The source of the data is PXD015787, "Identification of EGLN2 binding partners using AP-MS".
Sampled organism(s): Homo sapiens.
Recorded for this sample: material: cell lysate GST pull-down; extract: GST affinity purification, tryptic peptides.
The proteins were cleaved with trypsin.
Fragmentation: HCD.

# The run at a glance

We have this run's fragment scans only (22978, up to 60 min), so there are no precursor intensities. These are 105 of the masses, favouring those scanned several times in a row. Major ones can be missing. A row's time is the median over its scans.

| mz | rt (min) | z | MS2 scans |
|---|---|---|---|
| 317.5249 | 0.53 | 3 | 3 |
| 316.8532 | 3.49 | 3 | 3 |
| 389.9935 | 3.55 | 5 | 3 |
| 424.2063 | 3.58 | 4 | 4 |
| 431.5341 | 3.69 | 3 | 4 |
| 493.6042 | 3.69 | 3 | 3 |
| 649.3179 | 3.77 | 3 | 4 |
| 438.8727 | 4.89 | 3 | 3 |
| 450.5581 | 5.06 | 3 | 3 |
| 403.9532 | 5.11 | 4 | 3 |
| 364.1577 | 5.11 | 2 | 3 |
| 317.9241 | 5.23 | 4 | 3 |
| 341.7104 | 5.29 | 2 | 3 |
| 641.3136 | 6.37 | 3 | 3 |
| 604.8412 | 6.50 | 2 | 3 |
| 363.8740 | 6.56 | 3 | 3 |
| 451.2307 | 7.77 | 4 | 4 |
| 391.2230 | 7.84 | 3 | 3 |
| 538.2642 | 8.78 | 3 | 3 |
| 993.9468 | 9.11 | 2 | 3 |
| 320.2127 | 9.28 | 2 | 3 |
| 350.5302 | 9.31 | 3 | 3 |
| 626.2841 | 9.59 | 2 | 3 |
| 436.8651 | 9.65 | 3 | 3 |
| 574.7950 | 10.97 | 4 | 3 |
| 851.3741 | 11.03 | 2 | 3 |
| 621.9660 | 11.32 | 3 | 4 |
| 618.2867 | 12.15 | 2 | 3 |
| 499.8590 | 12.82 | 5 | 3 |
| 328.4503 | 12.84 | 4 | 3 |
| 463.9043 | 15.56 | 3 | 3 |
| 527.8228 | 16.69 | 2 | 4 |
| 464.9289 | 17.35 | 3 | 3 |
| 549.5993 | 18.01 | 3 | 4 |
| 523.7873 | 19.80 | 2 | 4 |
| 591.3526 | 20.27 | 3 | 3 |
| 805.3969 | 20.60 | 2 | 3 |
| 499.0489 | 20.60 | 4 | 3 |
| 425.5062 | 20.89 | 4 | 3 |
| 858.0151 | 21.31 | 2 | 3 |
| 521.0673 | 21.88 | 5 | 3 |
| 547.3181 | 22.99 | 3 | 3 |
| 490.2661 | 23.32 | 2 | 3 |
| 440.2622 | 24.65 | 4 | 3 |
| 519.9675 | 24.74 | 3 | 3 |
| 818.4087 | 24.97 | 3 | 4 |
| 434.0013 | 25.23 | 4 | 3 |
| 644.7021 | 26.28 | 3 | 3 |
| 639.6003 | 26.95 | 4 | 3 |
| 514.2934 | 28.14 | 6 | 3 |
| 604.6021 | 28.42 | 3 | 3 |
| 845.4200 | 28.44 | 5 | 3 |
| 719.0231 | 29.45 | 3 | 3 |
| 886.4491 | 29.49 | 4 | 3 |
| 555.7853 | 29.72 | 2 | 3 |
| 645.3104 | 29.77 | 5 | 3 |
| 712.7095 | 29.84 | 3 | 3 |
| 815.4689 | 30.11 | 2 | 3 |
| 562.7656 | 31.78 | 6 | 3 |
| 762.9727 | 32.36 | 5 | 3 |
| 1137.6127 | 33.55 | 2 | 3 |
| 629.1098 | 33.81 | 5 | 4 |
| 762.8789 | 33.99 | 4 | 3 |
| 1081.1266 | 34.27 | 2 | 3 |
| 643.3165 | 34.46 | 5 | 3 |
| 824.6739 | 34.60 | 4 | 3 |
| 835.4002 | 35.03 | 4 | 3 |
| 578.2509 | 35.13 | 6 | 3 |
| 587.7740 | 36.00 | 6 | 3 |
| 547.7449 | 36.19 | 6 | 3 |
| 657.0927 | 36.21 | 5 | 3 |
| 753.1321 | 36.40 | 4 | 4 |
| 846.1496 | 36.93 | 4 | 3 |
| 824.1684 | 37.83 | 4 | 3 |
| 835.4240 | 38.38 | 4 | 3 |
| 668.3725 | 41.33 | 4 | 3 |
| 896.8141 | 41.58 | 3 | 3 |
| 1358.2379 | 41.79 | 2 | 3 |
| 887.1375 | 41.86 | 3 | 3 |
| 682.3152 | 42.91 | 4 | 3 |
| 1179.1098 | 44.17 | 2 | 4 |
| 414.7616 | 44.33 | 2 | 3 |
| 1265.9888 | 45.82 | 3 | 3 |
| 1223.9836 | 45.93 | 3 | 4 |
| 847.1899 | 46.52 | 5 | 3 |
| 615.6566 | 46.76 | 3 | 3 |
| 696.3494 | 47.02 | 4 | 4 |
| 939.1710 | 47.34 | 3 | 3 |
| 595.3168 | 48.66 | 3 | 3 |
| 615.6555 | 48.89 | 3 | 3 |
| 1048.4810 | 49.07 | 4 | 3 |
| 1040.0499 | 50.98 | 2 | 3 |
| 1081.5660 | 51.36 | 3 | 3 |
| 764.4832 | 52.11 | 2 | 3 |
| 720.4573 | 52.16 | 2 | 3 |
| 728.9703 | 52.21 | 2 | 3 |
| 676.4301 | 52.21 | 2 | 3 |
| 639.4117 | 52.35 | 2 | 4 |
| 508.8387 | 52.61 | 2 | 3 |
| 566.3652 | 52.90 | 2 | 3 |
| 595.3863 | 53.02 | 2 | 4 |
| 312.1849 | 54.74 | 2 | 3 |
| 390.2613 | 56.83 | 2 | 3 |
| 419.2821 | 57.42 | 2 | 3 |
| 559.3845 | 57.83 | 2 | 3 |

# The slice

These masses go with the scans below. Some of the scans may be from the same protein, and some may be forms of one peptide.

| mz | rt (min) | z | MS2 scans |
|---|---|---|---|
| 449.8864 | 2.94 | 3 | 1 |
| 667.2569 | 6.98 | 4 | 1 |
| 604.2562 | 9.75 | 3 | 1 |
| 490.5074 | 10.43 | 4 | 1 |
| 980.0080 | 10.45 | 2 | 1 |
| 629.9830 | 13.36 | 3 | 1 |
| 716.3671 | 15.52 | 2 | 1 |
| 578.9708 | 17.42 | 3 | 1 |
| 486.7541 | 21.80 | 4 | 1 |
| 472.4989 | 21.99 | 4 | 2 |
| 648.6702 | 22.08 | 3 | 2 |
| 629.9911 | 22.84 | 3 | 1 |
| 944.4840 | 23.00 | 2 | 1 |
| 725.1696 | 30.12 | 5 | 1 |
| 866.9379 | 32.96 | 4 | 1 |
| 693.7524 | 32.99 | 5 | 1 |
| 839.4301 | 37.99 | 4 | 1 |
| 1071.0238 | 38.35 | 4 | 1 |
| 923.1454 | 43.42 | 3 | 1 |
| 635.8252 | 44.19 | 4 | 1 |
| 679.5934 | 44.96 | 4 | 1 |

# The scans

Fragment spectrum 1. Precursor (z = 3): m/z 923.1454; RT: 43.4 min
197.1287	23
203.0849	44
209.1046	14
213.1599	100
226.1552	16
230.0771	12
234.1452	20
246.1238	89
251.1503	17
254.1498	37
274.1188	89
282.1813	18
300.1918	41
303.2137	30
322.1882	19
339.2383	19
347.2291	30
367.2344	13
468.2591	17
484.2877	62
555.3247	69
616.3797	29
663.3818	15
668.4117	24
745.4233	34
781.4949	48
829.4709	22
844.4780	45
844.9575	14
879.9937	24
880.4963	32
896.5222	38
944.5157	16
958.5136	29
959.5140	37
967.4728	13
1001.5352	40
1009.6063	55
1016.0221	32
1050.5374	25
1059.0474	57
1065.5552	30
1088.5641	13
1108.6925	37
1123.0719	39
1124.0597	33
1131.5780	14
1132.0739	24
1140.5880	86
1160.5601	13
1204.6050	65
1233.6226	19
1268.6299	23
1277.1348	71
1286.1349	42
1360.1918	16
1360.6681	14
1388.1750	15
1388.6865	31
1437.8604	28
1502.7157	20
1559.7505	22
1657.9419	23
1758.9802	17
Ion assignments: no assignments
Candidate sequences: no confident match

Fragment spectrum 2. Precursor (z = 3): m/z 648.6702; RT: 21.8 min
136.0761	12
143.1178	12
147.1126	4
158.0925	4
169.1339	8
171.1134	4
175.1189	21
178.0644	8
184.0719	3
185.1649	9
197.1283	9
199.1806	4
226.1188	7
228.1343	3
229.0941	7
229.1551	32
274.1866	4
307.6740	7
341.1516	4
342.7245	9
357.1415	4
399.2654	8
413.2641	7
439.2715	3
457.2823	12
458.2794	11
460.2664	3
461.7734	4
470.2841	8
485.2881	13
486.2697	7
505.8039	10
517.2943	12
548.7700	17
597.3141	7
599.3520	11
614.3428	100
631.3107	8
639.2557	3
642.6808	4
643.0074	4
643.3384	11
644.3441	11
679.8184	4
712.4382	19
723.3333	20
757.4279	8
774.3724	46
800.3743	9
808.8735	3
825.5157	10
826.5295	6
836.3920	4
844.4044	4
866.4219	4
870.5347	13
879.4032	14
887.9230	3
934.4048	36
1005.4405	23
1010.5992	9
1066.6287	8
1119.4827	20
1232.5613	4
Ion assignments:
y1 175.12
y2 274.19
y3 460.27
y4 517.29
y5 614.34
y5 2+ 307.67
y6 774.37
y7 934.40
y8 1005.44
y9 1119.48
y10 1232.56
b4 486.27
b5 599.35
b6 712.44
b7 825.52
b7 2+ 413.26
b8 2+ 470.28
b9 1010.60
b9 2+ 505.80
y1-NH3 158.09
y5-NH3 597.31
b2-NH3 226.12
b8-NH3 2+ 461.77
int(LN) 228.13
Candidate sequences:
- [Carbamidomethyl]-KGDKILLNAC[Carbamidomethyl]C[Carbamidomethyl]PGWVR 0.65
- K[Carbamidomethyl]GDKILLNAC[Carbamidomethyl]C[Carbamidomethyl]PGWVR 0.05
Source protein: Carbonyl reductase [NADPH] 1 (CBR1, P16152), if the peptide is right

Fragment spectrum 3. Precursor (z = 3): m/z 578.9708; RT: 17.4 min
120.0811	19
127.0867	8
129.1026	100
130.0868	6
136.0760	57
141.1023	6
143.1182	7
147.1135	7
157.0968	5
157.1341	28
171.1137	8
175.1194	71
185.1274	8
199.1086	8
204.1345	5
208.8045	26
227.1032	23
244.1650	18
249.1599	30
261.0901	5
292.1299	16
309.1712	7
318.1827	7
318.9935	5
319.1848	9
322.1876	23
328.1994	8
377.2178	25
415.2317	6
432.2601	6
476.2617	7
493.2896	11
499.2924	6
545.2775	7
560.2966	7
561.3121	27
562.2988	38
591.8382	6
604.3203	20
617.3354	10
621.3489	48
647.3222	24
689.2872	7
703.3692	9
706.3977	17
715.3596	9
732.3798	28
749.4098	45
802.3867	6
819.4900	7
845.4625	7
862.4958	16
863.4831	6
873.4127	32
Ion assignments:
y1 175.12
y2 322.19
y3 493.29
y4 621.35
y5 749.41
y6 862.50
b2 185.13
b5 560.30
b6 647.32
b8 873.41
y3-NH3 476.26
y4-NH3 604.32
y5-NH3 732.38
y6-NH3 845.46
a2 157.13
int(PE-CO) 199.11
int(PE) 227.10
F immonium 120.08
Candidate sequences:
- ALKSC[Carbamidomethyl]SPELQQK[Carbamyl]FR 0.90
Source protein: Carbonyl reductase [NADPH] 1 (CBR1, P16152)

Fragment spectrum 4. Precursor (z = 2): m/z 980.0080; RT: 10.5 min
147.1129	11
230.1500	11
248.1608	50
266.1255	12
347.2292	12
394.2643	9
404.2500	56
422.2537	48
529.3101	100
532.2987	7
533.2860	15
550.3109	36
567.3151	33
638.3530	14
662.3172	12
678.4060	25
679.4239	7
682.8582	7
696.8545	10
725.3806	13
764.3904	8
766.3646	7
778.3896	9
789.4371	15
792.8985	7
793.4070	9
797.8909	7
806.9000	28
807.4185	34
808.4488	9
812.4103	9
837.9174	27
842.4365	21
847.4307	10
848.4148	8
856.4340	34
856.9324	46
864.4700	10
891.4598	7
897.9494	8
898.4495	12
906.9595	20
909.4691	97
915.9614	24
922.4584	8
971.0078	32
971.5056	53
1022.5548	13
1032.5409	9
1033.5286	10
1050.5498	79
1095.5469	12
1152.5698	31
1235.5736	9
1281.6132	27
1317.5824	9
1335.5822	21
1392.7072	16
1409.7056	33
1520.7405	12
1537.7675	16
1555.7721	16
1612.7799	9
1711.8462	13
Ion assignments:
y1 147.11
y2 248.16
y3 347.23
y4 404.25
y5 567.32
y6 638.35
y7 725.38
y8 812.41
y9 909.47
y10 1095.55
y11 1152.57
y12 1281.61
y13 1409.71
y14 1537.77
y15 2+ 837.92
y17 2+ 915.96
b4 422.25
b5 550.31
b6 678.41
b8 864.47
b9 1050.55
b13 1392.71
b13 2+ 696.85
b14 1555.77
b14 2+ 778.39
b15 1612.78
b15 2+ 806.90
b16 1711.85
b16 2+ 856.43
b17 2+ 906.96
y2-H2O 230.15
y9-H2O 891.46
y14-NH3 1520.74
b5-H2O 532.30
b5-NH3 533.29
b7-H2O 789.44
b9-H2O 1032.54
b9-NH3 1033.53
b15-H2O 2+ 797.89
b17-H2O 2+ 897.95
b17-NH3 2+ 898.45
a9 1022.55
prec-H2O 2+ 971.01
prec-NH3 2+ 971.51
int(HQ) 266.13
b16 2+ M+1 856.93
Candidate sequences:
- KGVHQKEGWPSSAYGVTK 0.99
Source protein: Carbonyl reductase [NADPH] 1 (CBR1, P16152)

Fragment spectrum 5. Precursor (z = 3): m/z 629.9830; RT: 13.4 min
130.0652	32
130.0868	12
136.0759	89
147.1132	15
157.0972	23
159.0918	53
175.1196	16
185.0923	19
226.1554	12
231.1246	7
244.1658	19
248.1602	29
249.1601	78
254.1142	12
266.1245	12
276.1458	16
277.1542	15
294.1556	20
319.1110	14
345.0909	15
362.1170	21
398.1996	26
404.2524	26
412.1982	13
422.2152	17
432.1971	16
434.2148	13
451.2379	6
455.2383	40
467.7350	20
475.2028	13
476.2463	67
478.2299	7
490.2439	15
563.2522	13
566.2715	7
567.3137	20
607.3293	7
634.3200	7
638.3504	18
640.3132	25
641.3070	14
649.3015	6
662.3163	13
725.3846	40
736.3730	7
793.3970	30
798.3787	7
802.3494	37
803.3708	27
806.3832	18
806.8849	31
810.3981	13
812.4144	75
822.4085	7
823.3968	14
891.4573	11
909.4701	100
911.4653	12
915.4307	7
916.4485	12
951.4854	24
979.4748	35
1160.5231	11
Relative to scan 4, the neutral mass is about 71.07 Da lighter. The peaks in common include that scan's y1, y2, y4, y5, y6, y7, y8 and y9. Moved by the same mass: scan 4's b6 to 607.33 (b5 here), b8 to 793.40 (b7 here), b9 to 979.47 (b8 here).
Ion assignments:
y1 147.11
y2 248.16
y4 404.25
y5 567.31
y6 638.35
y7 725.38
y8 812.41
y9 909.47
y9 2+ 455.24
y12 2+ 641.31
b2 157.10
b3 294.16
b4 422.22
b5 607.33
b6 736.37
b7 793.40
b8 979.47
b8 2+ 490.24
y1-NH3 130.09
y8-NH3 2+ 398.20
y9-H2O 891.46
b3-H2O 276.15
a8 951.49
int(PS) 185.09
int(HQ) 266.12
int(HQK[Carbamidomethyl]) 451.24
Y immonium 136.08
W immonium 159.09
Candidate sequences:
- GVHQK[Carbamidomethyl]EGWPSSAYGVTK 0.85
Source protein: Carbonyl reductase [NADPH] 1 (CBR1, P16152)

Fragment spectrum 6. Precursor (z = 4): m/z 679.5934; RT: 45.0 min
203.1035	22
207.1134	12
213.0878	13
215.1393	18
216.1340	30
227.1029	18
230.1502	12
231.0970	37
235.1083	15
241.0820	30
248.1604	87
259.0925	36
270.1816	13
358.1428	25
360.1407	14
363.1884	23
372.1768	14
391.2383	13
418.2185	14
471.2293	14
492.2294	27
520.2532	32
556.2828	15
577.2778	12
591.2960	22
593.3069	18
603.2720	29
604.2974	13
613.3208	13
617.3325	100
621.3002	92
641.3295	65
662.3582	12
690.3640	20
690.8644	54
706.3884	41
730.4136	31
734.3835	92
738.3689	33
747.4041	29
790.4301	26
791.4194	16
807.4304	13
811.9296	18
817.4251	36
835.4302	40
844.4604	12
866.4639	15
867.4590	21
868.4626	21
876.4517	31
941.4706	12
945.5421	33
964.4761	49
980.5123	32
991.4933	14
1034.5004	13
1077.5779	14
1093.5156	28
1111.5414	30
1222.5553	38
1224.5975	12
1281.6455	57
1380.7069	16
Ion assignments:
y2 248.16
y3 363.19
y4 492.23
y5 591.30
y6 738.37
y7 866.46
y8 980.51
y9 1111.54
y9 2+ 556.28
y11 1281.65
y11 2+ 641.33
y12 1380.71
y12 2+ 690.86
y13 2+ 747.40
y14 2+ 811.93
y15 2+ 876.45
y17 2+ 991.49
b4 520.25
b5 621.30
b6 734.38
b7 835.43
b7 2+ 418.22
b8 964.48
b9 1093.52
b10 1222.56
y2-H2O 230.15
y10-NH3 2+ 604.30
b7-H2O 817.43
b10-NH3 2+ 603.27
a5 593.31
a6 706.39
int(ET-CO) 203.10
int(ET-H2O) 213.09
int(TI) 215.14
int(ET) 231.10
int(EE-H2O) 241.08
int(EE) 259.09
int(LVG) 270.18
int(TEE) 360.14
int(EEL) 372.18
Candidate sequences:
- FRSETITEEELVGLMNKFVEDTK 0.99
Source protein: Carbonyl reductase [NADPH] 1 (CBR1, P16152)

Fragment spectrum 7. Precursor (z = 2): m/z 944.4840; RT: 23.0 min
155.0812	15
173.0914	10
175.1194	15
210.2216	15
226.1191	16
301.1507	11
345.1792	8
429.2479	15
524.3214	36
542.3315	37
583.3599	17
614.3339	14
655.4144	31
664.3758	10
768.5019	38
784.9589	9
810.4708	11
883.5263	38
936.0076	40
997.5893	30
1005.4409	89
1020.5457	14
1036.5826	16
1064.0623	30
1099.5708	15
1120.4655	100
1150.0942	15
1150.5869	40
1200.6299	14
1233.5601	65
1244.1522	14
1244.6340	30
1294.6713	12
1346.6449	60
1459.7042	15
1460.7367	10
Ion assignments:
y1 175.12
y5 614.33
y8 1005.44
y9 1120.47
y10 1233.56
y11 1346.64
y12 1459.70
b3 301.15
b4 429.25
b5 542.33
b6 655.41
b7 768.50
b8 883.53
b5-H2O 524.32
int(PG) 155.08
Candidate sequences:
- KGDKILLN[Deamidated]AC[Carbamidomethyl]C[Carbamidomethyl]PGWVR 0.99
Source protein: Carbonyl reductase [NADPH] 1 (CBR1, P16152)

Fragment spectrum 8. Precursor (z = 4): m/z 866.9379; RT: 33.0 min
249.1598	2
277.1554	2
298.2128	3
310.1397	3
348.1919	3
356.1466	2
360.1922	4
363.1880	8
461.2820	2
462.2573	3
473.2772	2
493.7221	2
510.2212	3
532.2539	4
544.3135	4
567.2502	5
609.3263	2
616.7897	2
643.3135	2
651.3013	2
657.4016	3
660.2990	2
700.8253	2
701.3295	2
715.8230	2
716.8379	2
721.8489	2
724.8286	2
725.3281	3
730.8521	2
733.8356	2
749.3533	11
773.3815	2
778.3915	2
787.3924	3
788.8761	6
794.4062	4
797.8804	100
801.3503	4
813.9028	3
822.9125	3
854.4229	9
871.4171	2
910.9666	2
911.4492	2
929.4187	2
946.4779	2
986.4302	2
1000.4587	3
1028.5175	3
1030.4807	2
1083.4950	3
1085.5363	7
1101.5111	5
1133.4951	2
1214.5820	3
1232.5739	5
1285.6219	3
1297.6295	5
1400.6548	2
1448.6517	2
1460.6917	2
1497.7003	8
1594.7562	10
Ion assignments:
y3 363.19
y4 462.26
y5 609.33
y7 794.41
y9 1028.52
y10 1085.54
y11 1214.58
y12 1285.62
y12 2+ 643.31
y13 1400.65
y13 2+ 700.83
y14 1497.70
y14 2+ 749.35
y15 1594.76
y15 2+ 797.88
y15 3+ 532.25
y16 2+ 854.42
y17 2+ 910.97
y18 2+ 946.48
b9 871.42
b10 1000.46
b11 1101.51
b13 1297.63
b14 1460.69
b14 2+ 730.85
b15 2+ 787.39
b16 2+ 822.91
y6-H2O 2+ 360.19
y15-H2O 2+ 788.88
b11-H2O 1083.50
b14-H2O 2+ 721.85
b15-H2O 2+ 778.39
b16-H2O 2+ 813.90
int(YL-CO) 249.16
int(YL) 277.16
int(LAL) 298.21
int(PPD) 310.14
int(YLA) 348.19
int(PEE) 356.15
int(PVYL) 473.28
int(PPDAE) 510.22
int(PVYLA) 544.31
int(PVYLAL) 657.40
y13 2+ M+1 701.33
Candidate sequences:
- ATKSPEEGAETPVYLALLPPDAEGPHGQFVSEK 0.99
Source protein: Carbonyl reductase [NADPH] 1 (CBR1, P16152)

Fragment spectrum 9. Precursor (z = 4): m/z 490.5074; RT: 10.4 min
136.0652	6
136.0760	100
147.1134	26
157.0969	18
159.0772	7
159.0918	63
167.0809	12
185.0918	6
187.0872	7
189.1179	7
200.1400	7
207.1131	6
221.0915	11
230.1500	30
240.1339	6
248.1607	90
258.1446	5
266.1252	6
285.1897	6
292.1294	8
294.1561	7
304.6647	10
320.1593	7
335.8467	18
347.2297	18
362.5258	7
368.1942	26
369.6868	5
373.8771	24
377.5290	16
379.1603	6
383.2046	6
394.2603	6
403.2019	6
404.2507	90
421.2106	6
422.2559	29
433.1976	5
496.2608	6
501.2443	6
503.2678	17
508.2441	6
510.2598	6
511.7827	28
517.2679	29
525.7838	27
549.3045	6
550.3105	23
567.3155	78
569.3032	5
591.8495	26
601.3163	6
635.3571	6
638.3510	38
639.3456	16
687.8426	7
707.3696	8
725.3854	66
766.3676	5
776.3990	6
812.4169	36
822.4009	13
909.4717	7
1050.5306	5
The same neutral mass as scan 4, at another charge and at about the same time. The peaks in common include scan 4's y2, y3, y4, y5, y6, y7, y8 and y9.
Ion assignments:
y1 147.11
y2 248.16
y3 347.23
y4 404.25
y5 567.32
y6 638.35
y7 725.39
y8 812.42
y9 909.47
b3 285.19
b4 422.26
b5 550.31
b9 2+ 525.78
b10 3+ 383.20
y2-H2O 230.15
y5-H2O 549.30
y7-H2O 707.37
b9-NH3 2+ 517.27
b13-H2O 2+ 687.84
a4 394.26
int(GV) 157.10
int(SA) 159.08
int(PS-H2O) 167.08
int(PS) 185.09
int(YG) 221.09
int(KE-H2O) 240.13
int(KE) 258.14
int(HQ) 266.13
int(AYG) 292.13
int(GVH) 294.16
int(YGV) 320.16
int(SAYG) 379.16
int(YGVT) 421.21
int(KEGW) 501.24
Y immonium 136.08
W immonium 159.09
Candidate sequences:
- KGVHQKEGWPSSAYGVTK 0.99
Source protein: Carbonyl reductase [NADPH] 1 (CBR1, P16152)

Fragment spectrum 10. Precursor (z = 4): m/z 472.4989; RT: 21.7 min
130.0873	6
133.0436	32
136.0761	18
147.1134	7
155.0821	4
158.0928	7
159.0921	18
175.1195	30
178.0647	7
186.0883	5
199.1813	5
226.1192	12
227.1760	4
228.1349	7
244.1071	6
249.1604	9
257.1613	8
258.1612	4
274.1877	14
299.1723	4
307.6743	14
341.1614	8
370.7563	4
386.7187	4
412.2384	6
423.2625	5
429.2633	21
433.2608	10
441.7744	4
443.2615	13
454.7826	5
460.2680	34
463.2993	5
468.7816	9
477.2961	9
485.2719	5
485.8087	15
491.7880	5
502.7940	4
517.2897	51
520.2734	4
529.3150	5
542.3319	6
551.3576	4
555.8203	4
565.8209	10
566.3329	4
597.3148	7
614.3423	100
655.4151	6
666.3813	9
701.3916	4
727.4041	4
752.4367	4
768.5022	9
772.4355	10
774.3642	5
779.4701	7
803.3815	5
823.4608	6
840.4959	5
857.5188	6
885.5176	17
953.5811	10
Against scan 7, this peptide measures about 0.99 Da lighter. Recurring here: that scan's b5, b6, b7, y1 and y5.
Ion assignments:
y1 175.12
y2 274.19
y3 460.27
y4 517.29
y5 614.34
y5 2+ 307.67
b5 542.33
b6 655.42
b7 768.50
b8 2+ 441.77
b9 953.58
b9 2+ 477.30
y1-NH3 158.09
y2-NH3 257.16
y5-NH3 597.31
b8-NH3 2+ 433.26
b9-NH3 2+ 468.78
int(PG) 155.08
int(NA) 186.09
int(IL-CO) 199.18
int(IL) 227.18
int(LN) 228.13
int(GW) 244.11
int(LNA) 299.17
int(PGW) 341.16
C(cam) immonium 133.04
W immonium 159.09
Candidate sequences:
- KGDKILLNAC[Carbamidomethyl]C[Carbamidomethyl]PGWVR 0.99
Source protein: Carbonyl reductase [NADPH] 1 (CBR1, P16152)

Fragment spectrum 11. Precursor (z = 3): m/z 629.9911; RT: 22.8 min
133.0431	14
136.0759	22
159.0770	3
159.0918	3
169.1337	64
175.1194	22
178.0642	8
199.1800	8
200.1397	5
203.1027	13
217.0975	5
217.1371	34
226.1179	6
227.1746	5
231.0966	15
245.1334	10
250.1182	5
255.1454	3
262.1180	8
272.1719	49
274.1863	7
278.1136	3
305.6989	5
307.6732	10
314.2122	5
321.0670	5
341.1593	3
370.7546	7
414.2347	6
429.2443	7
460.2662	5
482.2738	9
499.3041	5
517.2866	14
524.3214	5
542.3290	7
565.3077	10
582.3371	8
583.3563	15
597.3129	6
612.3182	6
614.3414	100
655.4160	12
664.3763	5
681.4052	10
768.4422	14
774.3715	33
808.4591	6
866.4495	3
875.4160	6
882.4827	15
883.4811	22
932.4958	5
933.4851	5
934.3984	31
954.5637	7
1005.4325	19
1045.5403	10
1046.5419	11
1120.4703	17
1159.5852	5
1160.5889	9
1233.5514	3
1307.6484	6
The same neutral mass as scan 7, at another charge and at about the same time. The peaks in common include that scan's b4, b5, b6, y1, y5, y8, y9 and y10.
Ion assignments:
y1 175.12
y2 274.19
y3 460.27
y4 517.29
y5 614.34
y5 2+ 307.67
y6 774.37
y7 934.40
y8 1005.43
y9 1120.47
y10 1233.55
b4 429.24
b5 542.33
b6 655.42
b9 954.56
y5-NH3 597.31
b5-H2O 524.32
int(PGW) 341.16
int(GDKI) 414.23
C(cam) immonium 133.04
W immonium 159.09
Candidate sequences:
- KGDKILLN[Deamidated]AC[Carbamidomethyl]C[Carbamidomethyl]PGWVR 0.99
Source protein: Carbonyl reductase [NADPH] 1 (CBR1, P16152)

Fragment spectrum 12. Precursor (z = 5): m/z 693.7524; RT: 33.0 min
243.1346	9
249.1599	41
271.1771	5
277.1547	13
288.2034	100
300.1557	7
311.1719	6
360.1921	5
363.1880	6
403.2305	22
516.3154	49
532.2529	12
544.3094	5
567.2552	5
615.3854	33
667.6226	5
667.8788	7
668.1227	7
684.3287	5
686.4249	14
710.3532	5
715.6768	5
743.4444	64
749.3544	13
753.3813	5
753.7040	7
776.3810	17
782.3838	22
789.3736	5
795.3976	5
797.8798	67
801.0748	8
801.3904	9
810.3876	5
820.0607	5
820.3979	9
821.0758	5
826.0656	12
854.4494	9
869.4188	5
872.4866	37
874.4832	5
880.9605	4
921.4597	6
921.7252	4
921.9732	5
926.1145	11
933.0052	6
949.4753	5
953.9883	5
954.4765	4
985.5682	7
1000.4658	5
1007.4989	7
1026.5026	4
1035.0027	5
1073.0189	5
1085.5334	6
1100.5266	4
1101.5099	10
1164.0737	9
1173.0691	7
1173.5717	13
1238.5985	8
The same neutral mass as scan 8, in a different charge state and at about the same time. Shared peaks include scan 8's b10, b11, y3, y10, y14 2+, y15 2+ and y15 3+.
Ion assignments:
y3 363.19
y10 1085.53
y14 2+ 749.35
y15 2+ 797.88
y15 3+ 532.25
y29 3+ 1026.50
b10 1000.47
b11 1101.51
y6-H2O 2+ 360.19
y7-H2O 776.38
y15-NH3 2+ 789.37
Candidate sequences:
- ATKSPEEGAETPVYLALLPPDAEGPHGQFVSEK 0.60
Source protein: Carbonyl reductase [NADPH] 1 (CBR1, P16152), if the peptide is right

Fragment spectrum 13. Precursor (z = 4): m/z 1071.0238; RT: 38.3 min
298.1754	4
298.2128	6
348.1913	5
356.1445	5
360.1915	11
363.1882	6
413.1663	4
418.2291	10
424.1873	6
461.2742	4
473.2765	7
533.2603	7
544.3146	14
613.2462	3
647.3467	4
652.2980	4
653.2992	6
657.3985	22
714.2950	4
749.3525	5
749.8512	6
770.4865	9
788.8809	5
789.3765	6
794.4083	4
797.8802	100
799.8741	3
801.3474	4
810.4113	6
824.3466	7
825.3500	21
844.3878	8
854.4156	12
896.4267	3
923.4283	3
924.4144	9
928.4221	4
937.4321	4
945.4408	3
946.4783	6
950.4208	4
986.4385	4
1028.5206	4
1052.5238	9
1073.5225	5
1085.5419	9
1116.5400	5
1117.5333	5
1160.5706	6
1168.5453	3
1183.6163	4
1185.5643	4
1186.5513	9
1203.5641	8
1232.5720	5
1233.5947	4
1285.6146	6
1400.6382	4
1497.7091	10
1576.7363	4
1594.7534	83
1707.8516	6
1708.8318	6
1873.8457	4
Ion assignments:
y3 363.19
y7 794.41
y9 1028.52
y10 1085.54
y12 1285.61
y13 1400.64
y14 1497.71
y14 2+ 749.35
y15 1594.75
y15 2+ 797.88
y16 1707.85
y16 2+ 854.42
y18 2+ 946.48
b10 1117.53
b16 2+ 844.39
b25 3+ 896.43
y6-H2O 2+ 360.19
y15-H2O 1576.74
y15-H2O 2+ 788.88
y15-NH3 2+ 789.38
b11-H2O 1186.55
b18-H2O 2+ 950.42
int(TPV) 298.18
int(LAL) 298.21
int(YLA) 348.19
int(PEE) 356.14
int(PEEG) 413.17
int(YLAL) 461.27
int(PVYL) 473.28
int(PVYLA) 544.31
int(PEEGAE) 613.25
int(PVYLAL) 657.40
y14 2+ M+1 749.85
Candidate sequences:
- TDM[Oxidation]AGPKATK[Succinyl]SPEEGAETPVYLALLPPDAEGPHGQFVSEK 0.25
- TDM[Oxidation]AGPK[Succinyl]ATKSPEEGAETPVYLALLPPDAEGPHGQFVSEK 0.15
Source protein: Carbonyl reductase [NADPH] 1 (CBR1, P16152), if the peptide is right

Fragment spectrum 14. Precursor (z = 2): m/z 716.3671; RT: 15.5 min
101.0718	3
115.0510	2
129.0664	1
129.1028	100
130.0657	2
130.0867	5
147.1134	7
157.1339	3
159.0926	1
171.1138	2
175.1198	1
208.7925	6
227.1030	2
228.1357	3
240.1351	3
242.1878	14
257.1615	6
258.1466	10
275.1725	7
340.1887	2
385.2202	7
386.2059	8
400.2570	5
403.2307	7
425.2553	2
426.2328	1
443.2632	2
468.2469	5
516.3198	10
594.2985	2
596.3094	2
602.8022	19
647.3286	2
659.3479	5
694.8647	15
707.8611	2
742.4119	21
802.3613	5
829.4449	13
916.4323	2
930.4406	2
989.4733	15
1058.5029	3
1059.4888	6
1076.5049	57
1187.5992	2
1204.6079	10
Ion assignments:
y1 147.11
y2 275.17
y3 403.23
y4 516.32
y6 742.41
y7 829.44
y8 989.47
y9 1076.50
y10 1204.61
y10 2+ 602.80
y11 2+ 659.35
b1 115.05
b2 228.14
b4 443.26
b8 916.43
y1-H2O 129.10
y1-NH3 130.09
y2-H2O 257.16
y2-NH3 258.15
y3-H2O 385.22
y3-NH3 386.21
y9-H2O 1058.50
y9-NH3 1059.49
y10-NH3 2+ 594.30
b4-H2O 425.26
b4-NH3 426.23
prec-NH3 2+ 707.86
int(PE) 227.10
int(LK) 242.19
int(PEL) 340.19
int(PELQ) 468.25
int(PELQQ) 596.31
Q immonium 101.07
Candidate sequences:
- [Carbamyl]-ALKSC[Carbamidomethyl]SPELQQK 0.90
Source protein: Carbonyl reductase [NADPH] 1 (CBR1, P16152)

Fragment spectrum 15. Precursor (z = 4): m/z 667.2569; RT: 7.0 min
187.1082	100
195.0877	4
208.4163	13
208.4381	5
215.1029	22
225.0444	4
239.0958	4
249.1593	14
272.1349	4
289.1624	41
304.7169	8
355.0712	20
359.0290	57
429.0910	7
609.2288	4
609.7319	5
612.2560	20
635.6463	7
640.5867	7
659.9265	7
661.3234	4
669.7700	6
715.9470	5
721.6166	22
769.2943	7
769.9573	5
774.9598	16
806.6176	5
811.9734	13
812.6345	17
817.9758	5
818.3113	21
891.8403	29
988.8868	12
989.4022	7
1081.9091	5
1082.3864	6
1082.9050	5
Ion assignments:
y2 289.16
y9 2+ 612.26
y10 2+ 669.77
y12 2+ 818.31
y13 2+ 891.84
y14 3+ 640.59
y15 2+ 988.89
y17 2+ 1081.91
y17 3+ 721.62
y18 3+ 774.96
y19 3+ 817.98
b2 215.10
y2-NH3 272.13
a2 187.11
int(GH) 195.09
Candidate sequences:
- DVEC[Carbamidomethyl]GEGHFC[Carbamidomethyl]HDNQTC[Carbamidomethyl]C[Carbamidomethyl]RDNR 0.99
Source protein: Progranulin (GRN, P28799)

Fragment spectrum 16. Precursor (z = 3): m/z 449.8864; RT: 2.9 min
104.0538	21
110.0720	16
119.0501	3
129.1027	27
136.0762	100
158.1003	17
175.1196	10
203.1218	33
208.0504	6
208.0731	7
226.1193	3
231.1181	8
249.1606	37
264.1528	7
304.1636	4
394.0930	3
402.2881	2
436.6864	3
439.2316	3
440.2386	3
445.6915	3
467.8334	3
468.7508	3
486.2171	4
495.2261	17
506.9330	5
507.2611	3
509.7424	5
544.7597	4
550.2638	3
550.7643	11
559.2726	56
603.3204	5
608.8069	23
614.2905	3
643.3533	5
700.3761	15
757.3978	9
Ion assignments: no assignments
Candidate sequences: no reliable match

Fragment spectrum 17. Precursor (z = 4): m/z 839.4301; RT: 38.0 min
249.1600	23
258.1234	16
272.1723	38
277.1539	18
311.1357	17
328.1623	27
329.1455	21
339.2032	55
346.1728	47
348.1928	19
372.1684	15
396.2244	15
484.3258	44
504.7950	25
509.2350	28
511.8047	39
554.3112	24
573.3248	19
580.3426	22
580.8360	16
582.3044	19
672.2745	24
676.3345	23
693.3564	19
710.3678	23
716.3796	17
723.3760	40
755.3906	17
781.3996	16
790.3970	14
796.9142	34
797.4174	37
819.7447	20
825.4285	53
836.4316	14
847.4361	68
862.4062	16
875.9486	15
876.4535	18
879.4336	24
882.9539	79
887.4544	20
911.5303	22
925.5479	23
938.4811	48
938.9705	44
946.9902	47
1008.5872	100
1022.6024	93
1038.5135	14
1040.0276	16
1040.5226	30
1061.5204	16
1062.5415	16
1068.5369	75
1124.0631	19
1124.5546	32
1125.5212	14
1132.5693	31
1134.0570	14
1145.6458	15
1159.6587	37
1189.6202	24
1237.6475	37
Ion assignments: no assignments
Candidate sequences: unidentified

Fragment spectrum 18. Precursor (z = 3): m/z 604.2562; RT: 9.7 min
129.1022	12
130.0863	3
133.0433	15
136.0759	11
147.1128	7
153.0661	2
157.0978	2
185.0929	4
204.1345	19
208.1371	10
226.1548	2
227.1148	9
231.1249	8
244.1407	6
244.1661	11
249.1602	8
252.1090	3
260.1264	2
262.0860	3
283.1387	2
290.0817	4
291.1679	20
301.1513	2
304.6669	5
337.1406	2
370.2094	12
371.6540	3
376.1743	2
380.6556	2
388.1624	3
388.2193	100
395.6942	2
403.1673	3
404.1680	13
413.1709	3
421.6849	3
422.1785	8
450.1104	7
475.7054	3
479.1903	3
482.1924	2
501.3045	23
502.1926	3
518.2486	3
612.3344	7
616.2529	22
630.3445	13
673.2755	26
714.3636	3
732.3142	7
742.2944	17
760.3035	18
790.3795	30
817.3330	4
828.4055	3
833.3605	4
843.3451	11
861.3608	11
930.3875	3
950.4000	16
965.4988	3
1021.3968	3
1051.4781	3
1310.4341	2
Ion assignments:
y1 147.11
y2 204.13
y3 291.17
y4 388.22
y5 501.30
y6 630.34
y7 790.38
y7 2+ 395.69
y8 950.40
y8 2+ 475.71
b2 244.14
b3 404.17
b5 616.25
b6 673.28
b6 2+ 337.14
b7 760.30
b7 2+ 380.66
b8 861.36
b9 1021.40
b11 1310.43
y1-H2O 129.10
y1-NH3 130.09
y4-H2O 370.21
y6-H2O 612.33
b2-NH3 227.11
b7-H2O 742.29
b7-H2O 2+ 371.65
b8-H2O 843.35
b8-H2O 2+ 422.18
b9-H2O 2+ 502.19
a3 376.17
a7 732.31
a8 833.36
int(PS-CO) 157.10
int(PS) 185.09
int(TC[Carbamidomethyl]) 262.09
int(C[Carbamidomethyl]E) 290.08
int(C[Carbamidomethyl]EL) 403.17
int(C[Carbamidomethyl]C[Carbamidomethyl]E) 450.11
C(cam) immonium 133.04
Candidate sequences:
- SRC[Carbamidomethyl]PDGSTC[Carbamidomethyl]C[Carbamidomethyl]ELPSGK 0.99
Source protein: Progranulin (GRN, P28799)

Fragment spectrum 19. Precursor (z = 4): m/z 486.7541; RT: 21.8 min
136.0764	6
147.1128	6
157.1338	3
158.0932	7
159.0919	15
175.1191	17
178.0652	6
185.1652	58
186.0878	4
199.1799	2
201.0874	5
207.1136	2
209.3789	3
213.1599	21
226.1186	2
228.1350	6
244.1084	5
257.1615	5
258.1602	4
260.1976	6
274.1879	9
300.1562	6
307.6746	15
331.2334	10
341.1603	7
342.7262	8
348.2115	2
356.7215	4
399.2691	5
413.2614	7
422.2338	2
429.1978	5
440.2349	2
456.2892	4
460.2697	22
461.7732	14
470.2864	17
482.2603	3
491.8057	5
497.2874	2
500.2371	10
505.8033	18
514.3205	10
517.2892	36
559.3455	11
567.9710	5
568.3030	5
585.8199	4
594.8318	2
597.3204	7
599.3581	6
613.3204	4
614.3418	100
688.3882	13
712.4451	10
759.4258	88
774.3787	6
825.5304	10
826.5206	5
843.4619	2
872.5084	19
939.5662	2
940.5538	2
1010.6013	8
Ion assignments:
y1 175.12
y2 274.19
y3 460.27
y4 517.29
y5 614.34
y5 2+ 307.67
y6 774.38
b5 599.36
b6 2+ 356.72
b7 2+ 413.26
b8 939.57
b8 2+ 470.29
b9 1010.60
b9 2+ 505.80
b10 2+ 585.82
y1-NH3 158.09
y2-NH3 257.16
y5-NH3 597.32
b2-NH3 226.12
b6-NH3 2+ 348.21
b8-NH3 2+ 461.77
b9-NH3 2+ 497.29
int(NA) 186.09
int(LN) 228.14
int(GW) 244.11
int(PGW) 341.16
W immonium 159.09
Candidate sequences:
- [Carbamidomethyl]-KGDKILLNAC[Carbamidomethyl]C[Carbamidomethyl]PGWVR 0.35
- K[Carbamidomethyl]GDKILLNAC[Carbamidomethyl]C[Carbamidomethyl]PGWVR 0.25
- KGDK[Carbamidomethyl]ILLNAC[Carbamidomethyl]C[Carbamidomethyl]PGWVR 0.05
Source protein: Carbonyl reductase [NADPH] 1 (CBR1, P16152), if the peptide is right

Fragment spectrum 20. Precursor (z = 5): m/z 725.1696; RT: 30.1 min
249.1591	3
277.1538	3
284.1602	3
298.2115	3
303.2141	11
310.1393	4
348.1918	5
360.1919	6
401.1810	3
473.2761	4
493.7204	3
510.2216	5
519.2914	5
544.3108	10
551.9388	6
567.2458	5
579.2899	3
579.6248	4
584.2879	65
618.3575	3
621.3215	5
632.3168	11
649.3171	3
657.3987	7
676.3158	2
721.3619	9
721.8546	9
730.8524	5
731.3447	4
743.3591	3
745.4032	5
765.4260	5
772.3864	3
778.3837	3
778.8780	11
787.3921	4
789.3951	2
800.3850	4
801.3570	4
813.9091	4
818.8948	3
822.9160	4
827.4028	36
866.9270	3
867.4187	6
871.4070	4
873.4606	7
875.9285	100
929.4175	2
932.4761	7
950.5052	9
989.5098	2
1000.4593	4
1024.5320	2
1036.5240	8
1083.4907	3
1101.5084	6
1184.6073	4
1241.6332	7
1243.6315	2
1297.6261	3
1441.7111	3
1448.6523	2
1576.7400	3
Ion assignments:
y2 303.21
y4 519.29
y5 618.36
y6 765.43
y8 950.51
y10 1184.61
y11 1241.63
y11 2+ 621.32
y13 1441.71
y13 2+ 721.36
y14 2+ 778.88
y15 2+ 827.40
y15 3+ 551.94
y16 2+ 875.93
y16 3+ 584.29
y17 2+ 932.48
y19 2+ 1024.53
b7 743.36
b8 800.39
b9 871.41
b10 1000.46
b11 1101.51
b13 1297.63
b13 2+ 649.32
b14 2+ 730.85
b15 2+ 787.39
b16 2+ 822.92
y15-NH3 2+ 818.89
y16-H2O 2+ 866.93
y16-NH3 2+ 867.42
b3-NH3 284.16
b11-H2O 1083.49
b15-H2O 2+ 778.38
b16-H2O 2+ 813.91
a8 772.39
int(YL-CO) 249.16
int(YL) 277.15
int(LAL) 298.21
int(PPD) 310.14
int(YLA) 348.19
int(PVY) 360.19
int(PVYL) 473.28
int(PPDAE) 510.22
int(PVYLA) 544.31
int(PVYLAL) 657.40
Candidate sequences:
- ATKSPEEGAETPVYLALLPPDAEGPHGQFVSEKR isolated at M+1 0.99
Source protein: Carbonyl reductase [NADPH] 1 (CBR1, P16152)

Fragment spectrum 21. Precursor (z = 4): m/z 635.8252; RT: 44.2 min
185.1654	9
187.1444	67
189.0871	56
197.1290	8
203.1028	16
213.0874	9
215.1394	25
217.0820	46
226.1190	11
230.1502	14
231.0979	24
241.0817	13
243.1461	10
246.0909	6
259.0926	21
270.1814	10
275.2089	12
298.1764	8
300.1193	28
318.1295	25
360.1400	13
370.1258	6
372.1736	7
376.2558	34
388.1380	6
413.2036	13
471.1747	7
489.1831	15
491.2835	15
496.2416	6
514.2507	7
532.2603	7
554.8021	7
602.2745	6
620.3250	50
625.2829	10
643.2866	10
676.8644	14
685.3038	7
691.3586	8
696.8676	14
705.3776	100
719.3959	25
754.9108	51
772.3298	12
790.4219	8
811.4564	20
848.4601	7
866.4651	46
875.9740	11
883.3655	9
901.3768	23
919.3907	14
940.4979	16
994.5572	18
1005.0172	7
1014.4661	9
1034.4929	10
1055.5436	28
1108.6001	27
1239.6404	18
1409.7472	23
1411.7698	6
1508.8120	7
Ion assignments:
y2 275.21
y3 376.26
y4 491.28
y5 620.33
y6 719.40
y7 866.47
y8 994.56
y9 1108.60
y9 2+ 554.80
y10 1239.64
y11 2+ 676.86
y12 1409.75
y12 2+ 705.38
y13 1508.81
y13 2+ 754.91
y14 2+ 811.46
y15 2+ 875.97
y16 2+ 940.50
y17 2+ 1005.02
y18 2+ 1055.54
b2 217.08
b3 318.13
b5 532.26
b8 919.39
y12-NH3 2+ 696.87
b3-H2O 300.12
b4-H2O 413.20
b5-H2O 514.25
b7-H2O 772.33
b8-H2O 901.38
b9-H2O 1014.47
a2 189.09
int(TI-CO) 187.14
int(TI-H2O) 197.13
int(ET-CO) 203.10
int(ET-H2O) 213.09
int(TI) 215.14
int(TK) 230.15
int(ET) 231.10
int(EE-H2O) 241.08
int(NK) 243.15
int(MN) 246.09
int(EE) 259.09
int(LVG) 270.18
int(TEE) 360.14
int(EEE-H2O) 370.13
int(EEL) 372.17
int(EEE) 388.14
int(TEEE) 489.18
Candidate sequences:
- SETITEEELVGLMNKFVEDTKK 0.99
Source protein: Carbonyl reductase [NADPH] 1 (CBR1, P16152)

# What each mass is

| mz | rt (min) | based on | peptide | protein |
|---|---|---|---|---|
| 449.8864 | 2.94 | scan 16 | unknown | - |
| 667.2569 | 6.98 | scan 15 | DVEC[Carbamidomethyl]GEGHFC[Carbamidomethyl]HDNQTC[Carbamidomethyl]C[Carbamidomethyl]RDNR | GRN |
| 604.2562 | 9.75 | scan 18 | SRC[Carbamidomethyl]PDGSTC[Carbamidomethyl]C[Carbamidomethyl]ELPSGK | GRN |
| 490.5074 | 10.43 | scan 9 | KGVHQKEGWPSSAYGVTK | CBR1 |
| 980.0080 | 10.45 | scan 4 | KGVHQKEGWPSSAYGVTK | CBR1 |
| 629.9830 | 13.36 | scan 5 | GVHQK[Carbamidomethyl]EGWPSSAYGVTK | CBR1 |
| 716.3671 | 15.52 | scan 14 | [Carbamyl]-ALKSC[Carbamidomethyl]SPELQQK | CBR1 |
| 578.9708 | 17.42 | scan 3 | ALKSC[Carbamidomethyl]SPELQQK[Carbamyl]FR | CBR1 |
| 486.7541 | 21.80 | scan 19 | [Carbamidomethyl]-KGDKILLNAC[Carbamidomethyl]C[Carbamidomethyl]PGWVR (only a guess) | CBR1, if the peptide is right |
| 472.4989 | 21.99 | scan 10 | KGDKILLNAC[Carbamidomethyl]C[Carbamidomethyl]PGWVR | CBR1 |
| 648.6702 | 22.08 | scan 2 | [Carbamidomethyl]-KGDKILLNAC[Carbamidomethyl]C[Carbamidomethyl]PGWVR (uncertain) | CBR1, if the peptide is right |
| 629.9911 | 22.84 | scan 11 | KGDKILLN[Deamidated]AC[Carbamidomethyl]C[Carbamidomethyl]PGWVR | CBR1 |
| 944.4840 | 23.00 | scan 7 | KGDKILLN[Deamidated]AC[Carbamidomethyl]C[Carbamidomethyl]PGWVR | CBR1 |
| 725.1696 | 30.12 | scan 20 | ATKSPEEGAETPVYLALLPPDAEGPHGQFVSEKR isolated at M+1 | CBR1 |
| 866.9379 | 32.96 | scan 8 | ATKSPEEGAETPVYLALLPPDAEGPHGQFVSEK | CBR1 |
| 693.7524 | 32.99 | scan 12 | ATKSPEEGAETPVYLALLPPDAEGPHGQFVSEK (uncertain) | CBR1, if the peptide is right |
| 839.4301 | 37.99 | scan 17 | unknown | - |
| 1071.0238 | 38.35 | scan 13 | TDM[Oxidation]AGPKATK[Succinyl]SPEEGAETPVYLALLPPDAEGPHGQFVSEK (only a guess) | CBR1, if the peptide is right |
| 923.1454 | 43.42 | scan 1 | unknown | - |
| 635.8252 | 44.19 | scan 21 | SETITEEELVGLMNKFVEDTKK | CBR1 |
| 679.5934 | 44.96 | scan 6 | FRSETITEEELVGLMNKFVEDTK | CBR1 |

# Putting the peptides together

- Scans 3, 4, 5, 6, 7, 8, 9, 10, 11, 14, 20 and 21: 9 peptides of Carbonyl reductase [NADPH] 1 (CBR1, P16152). These scans cover residues 146-198, 217-232 and 240-273 of its 277 residues. Scans 2, 12, 13 and 19 may belong here too.
- Scans 15 and 18: 2 peptides of Progranulin (GRN, P28799). These scans cover residues 213-228 and 518-538 of its 593 residues.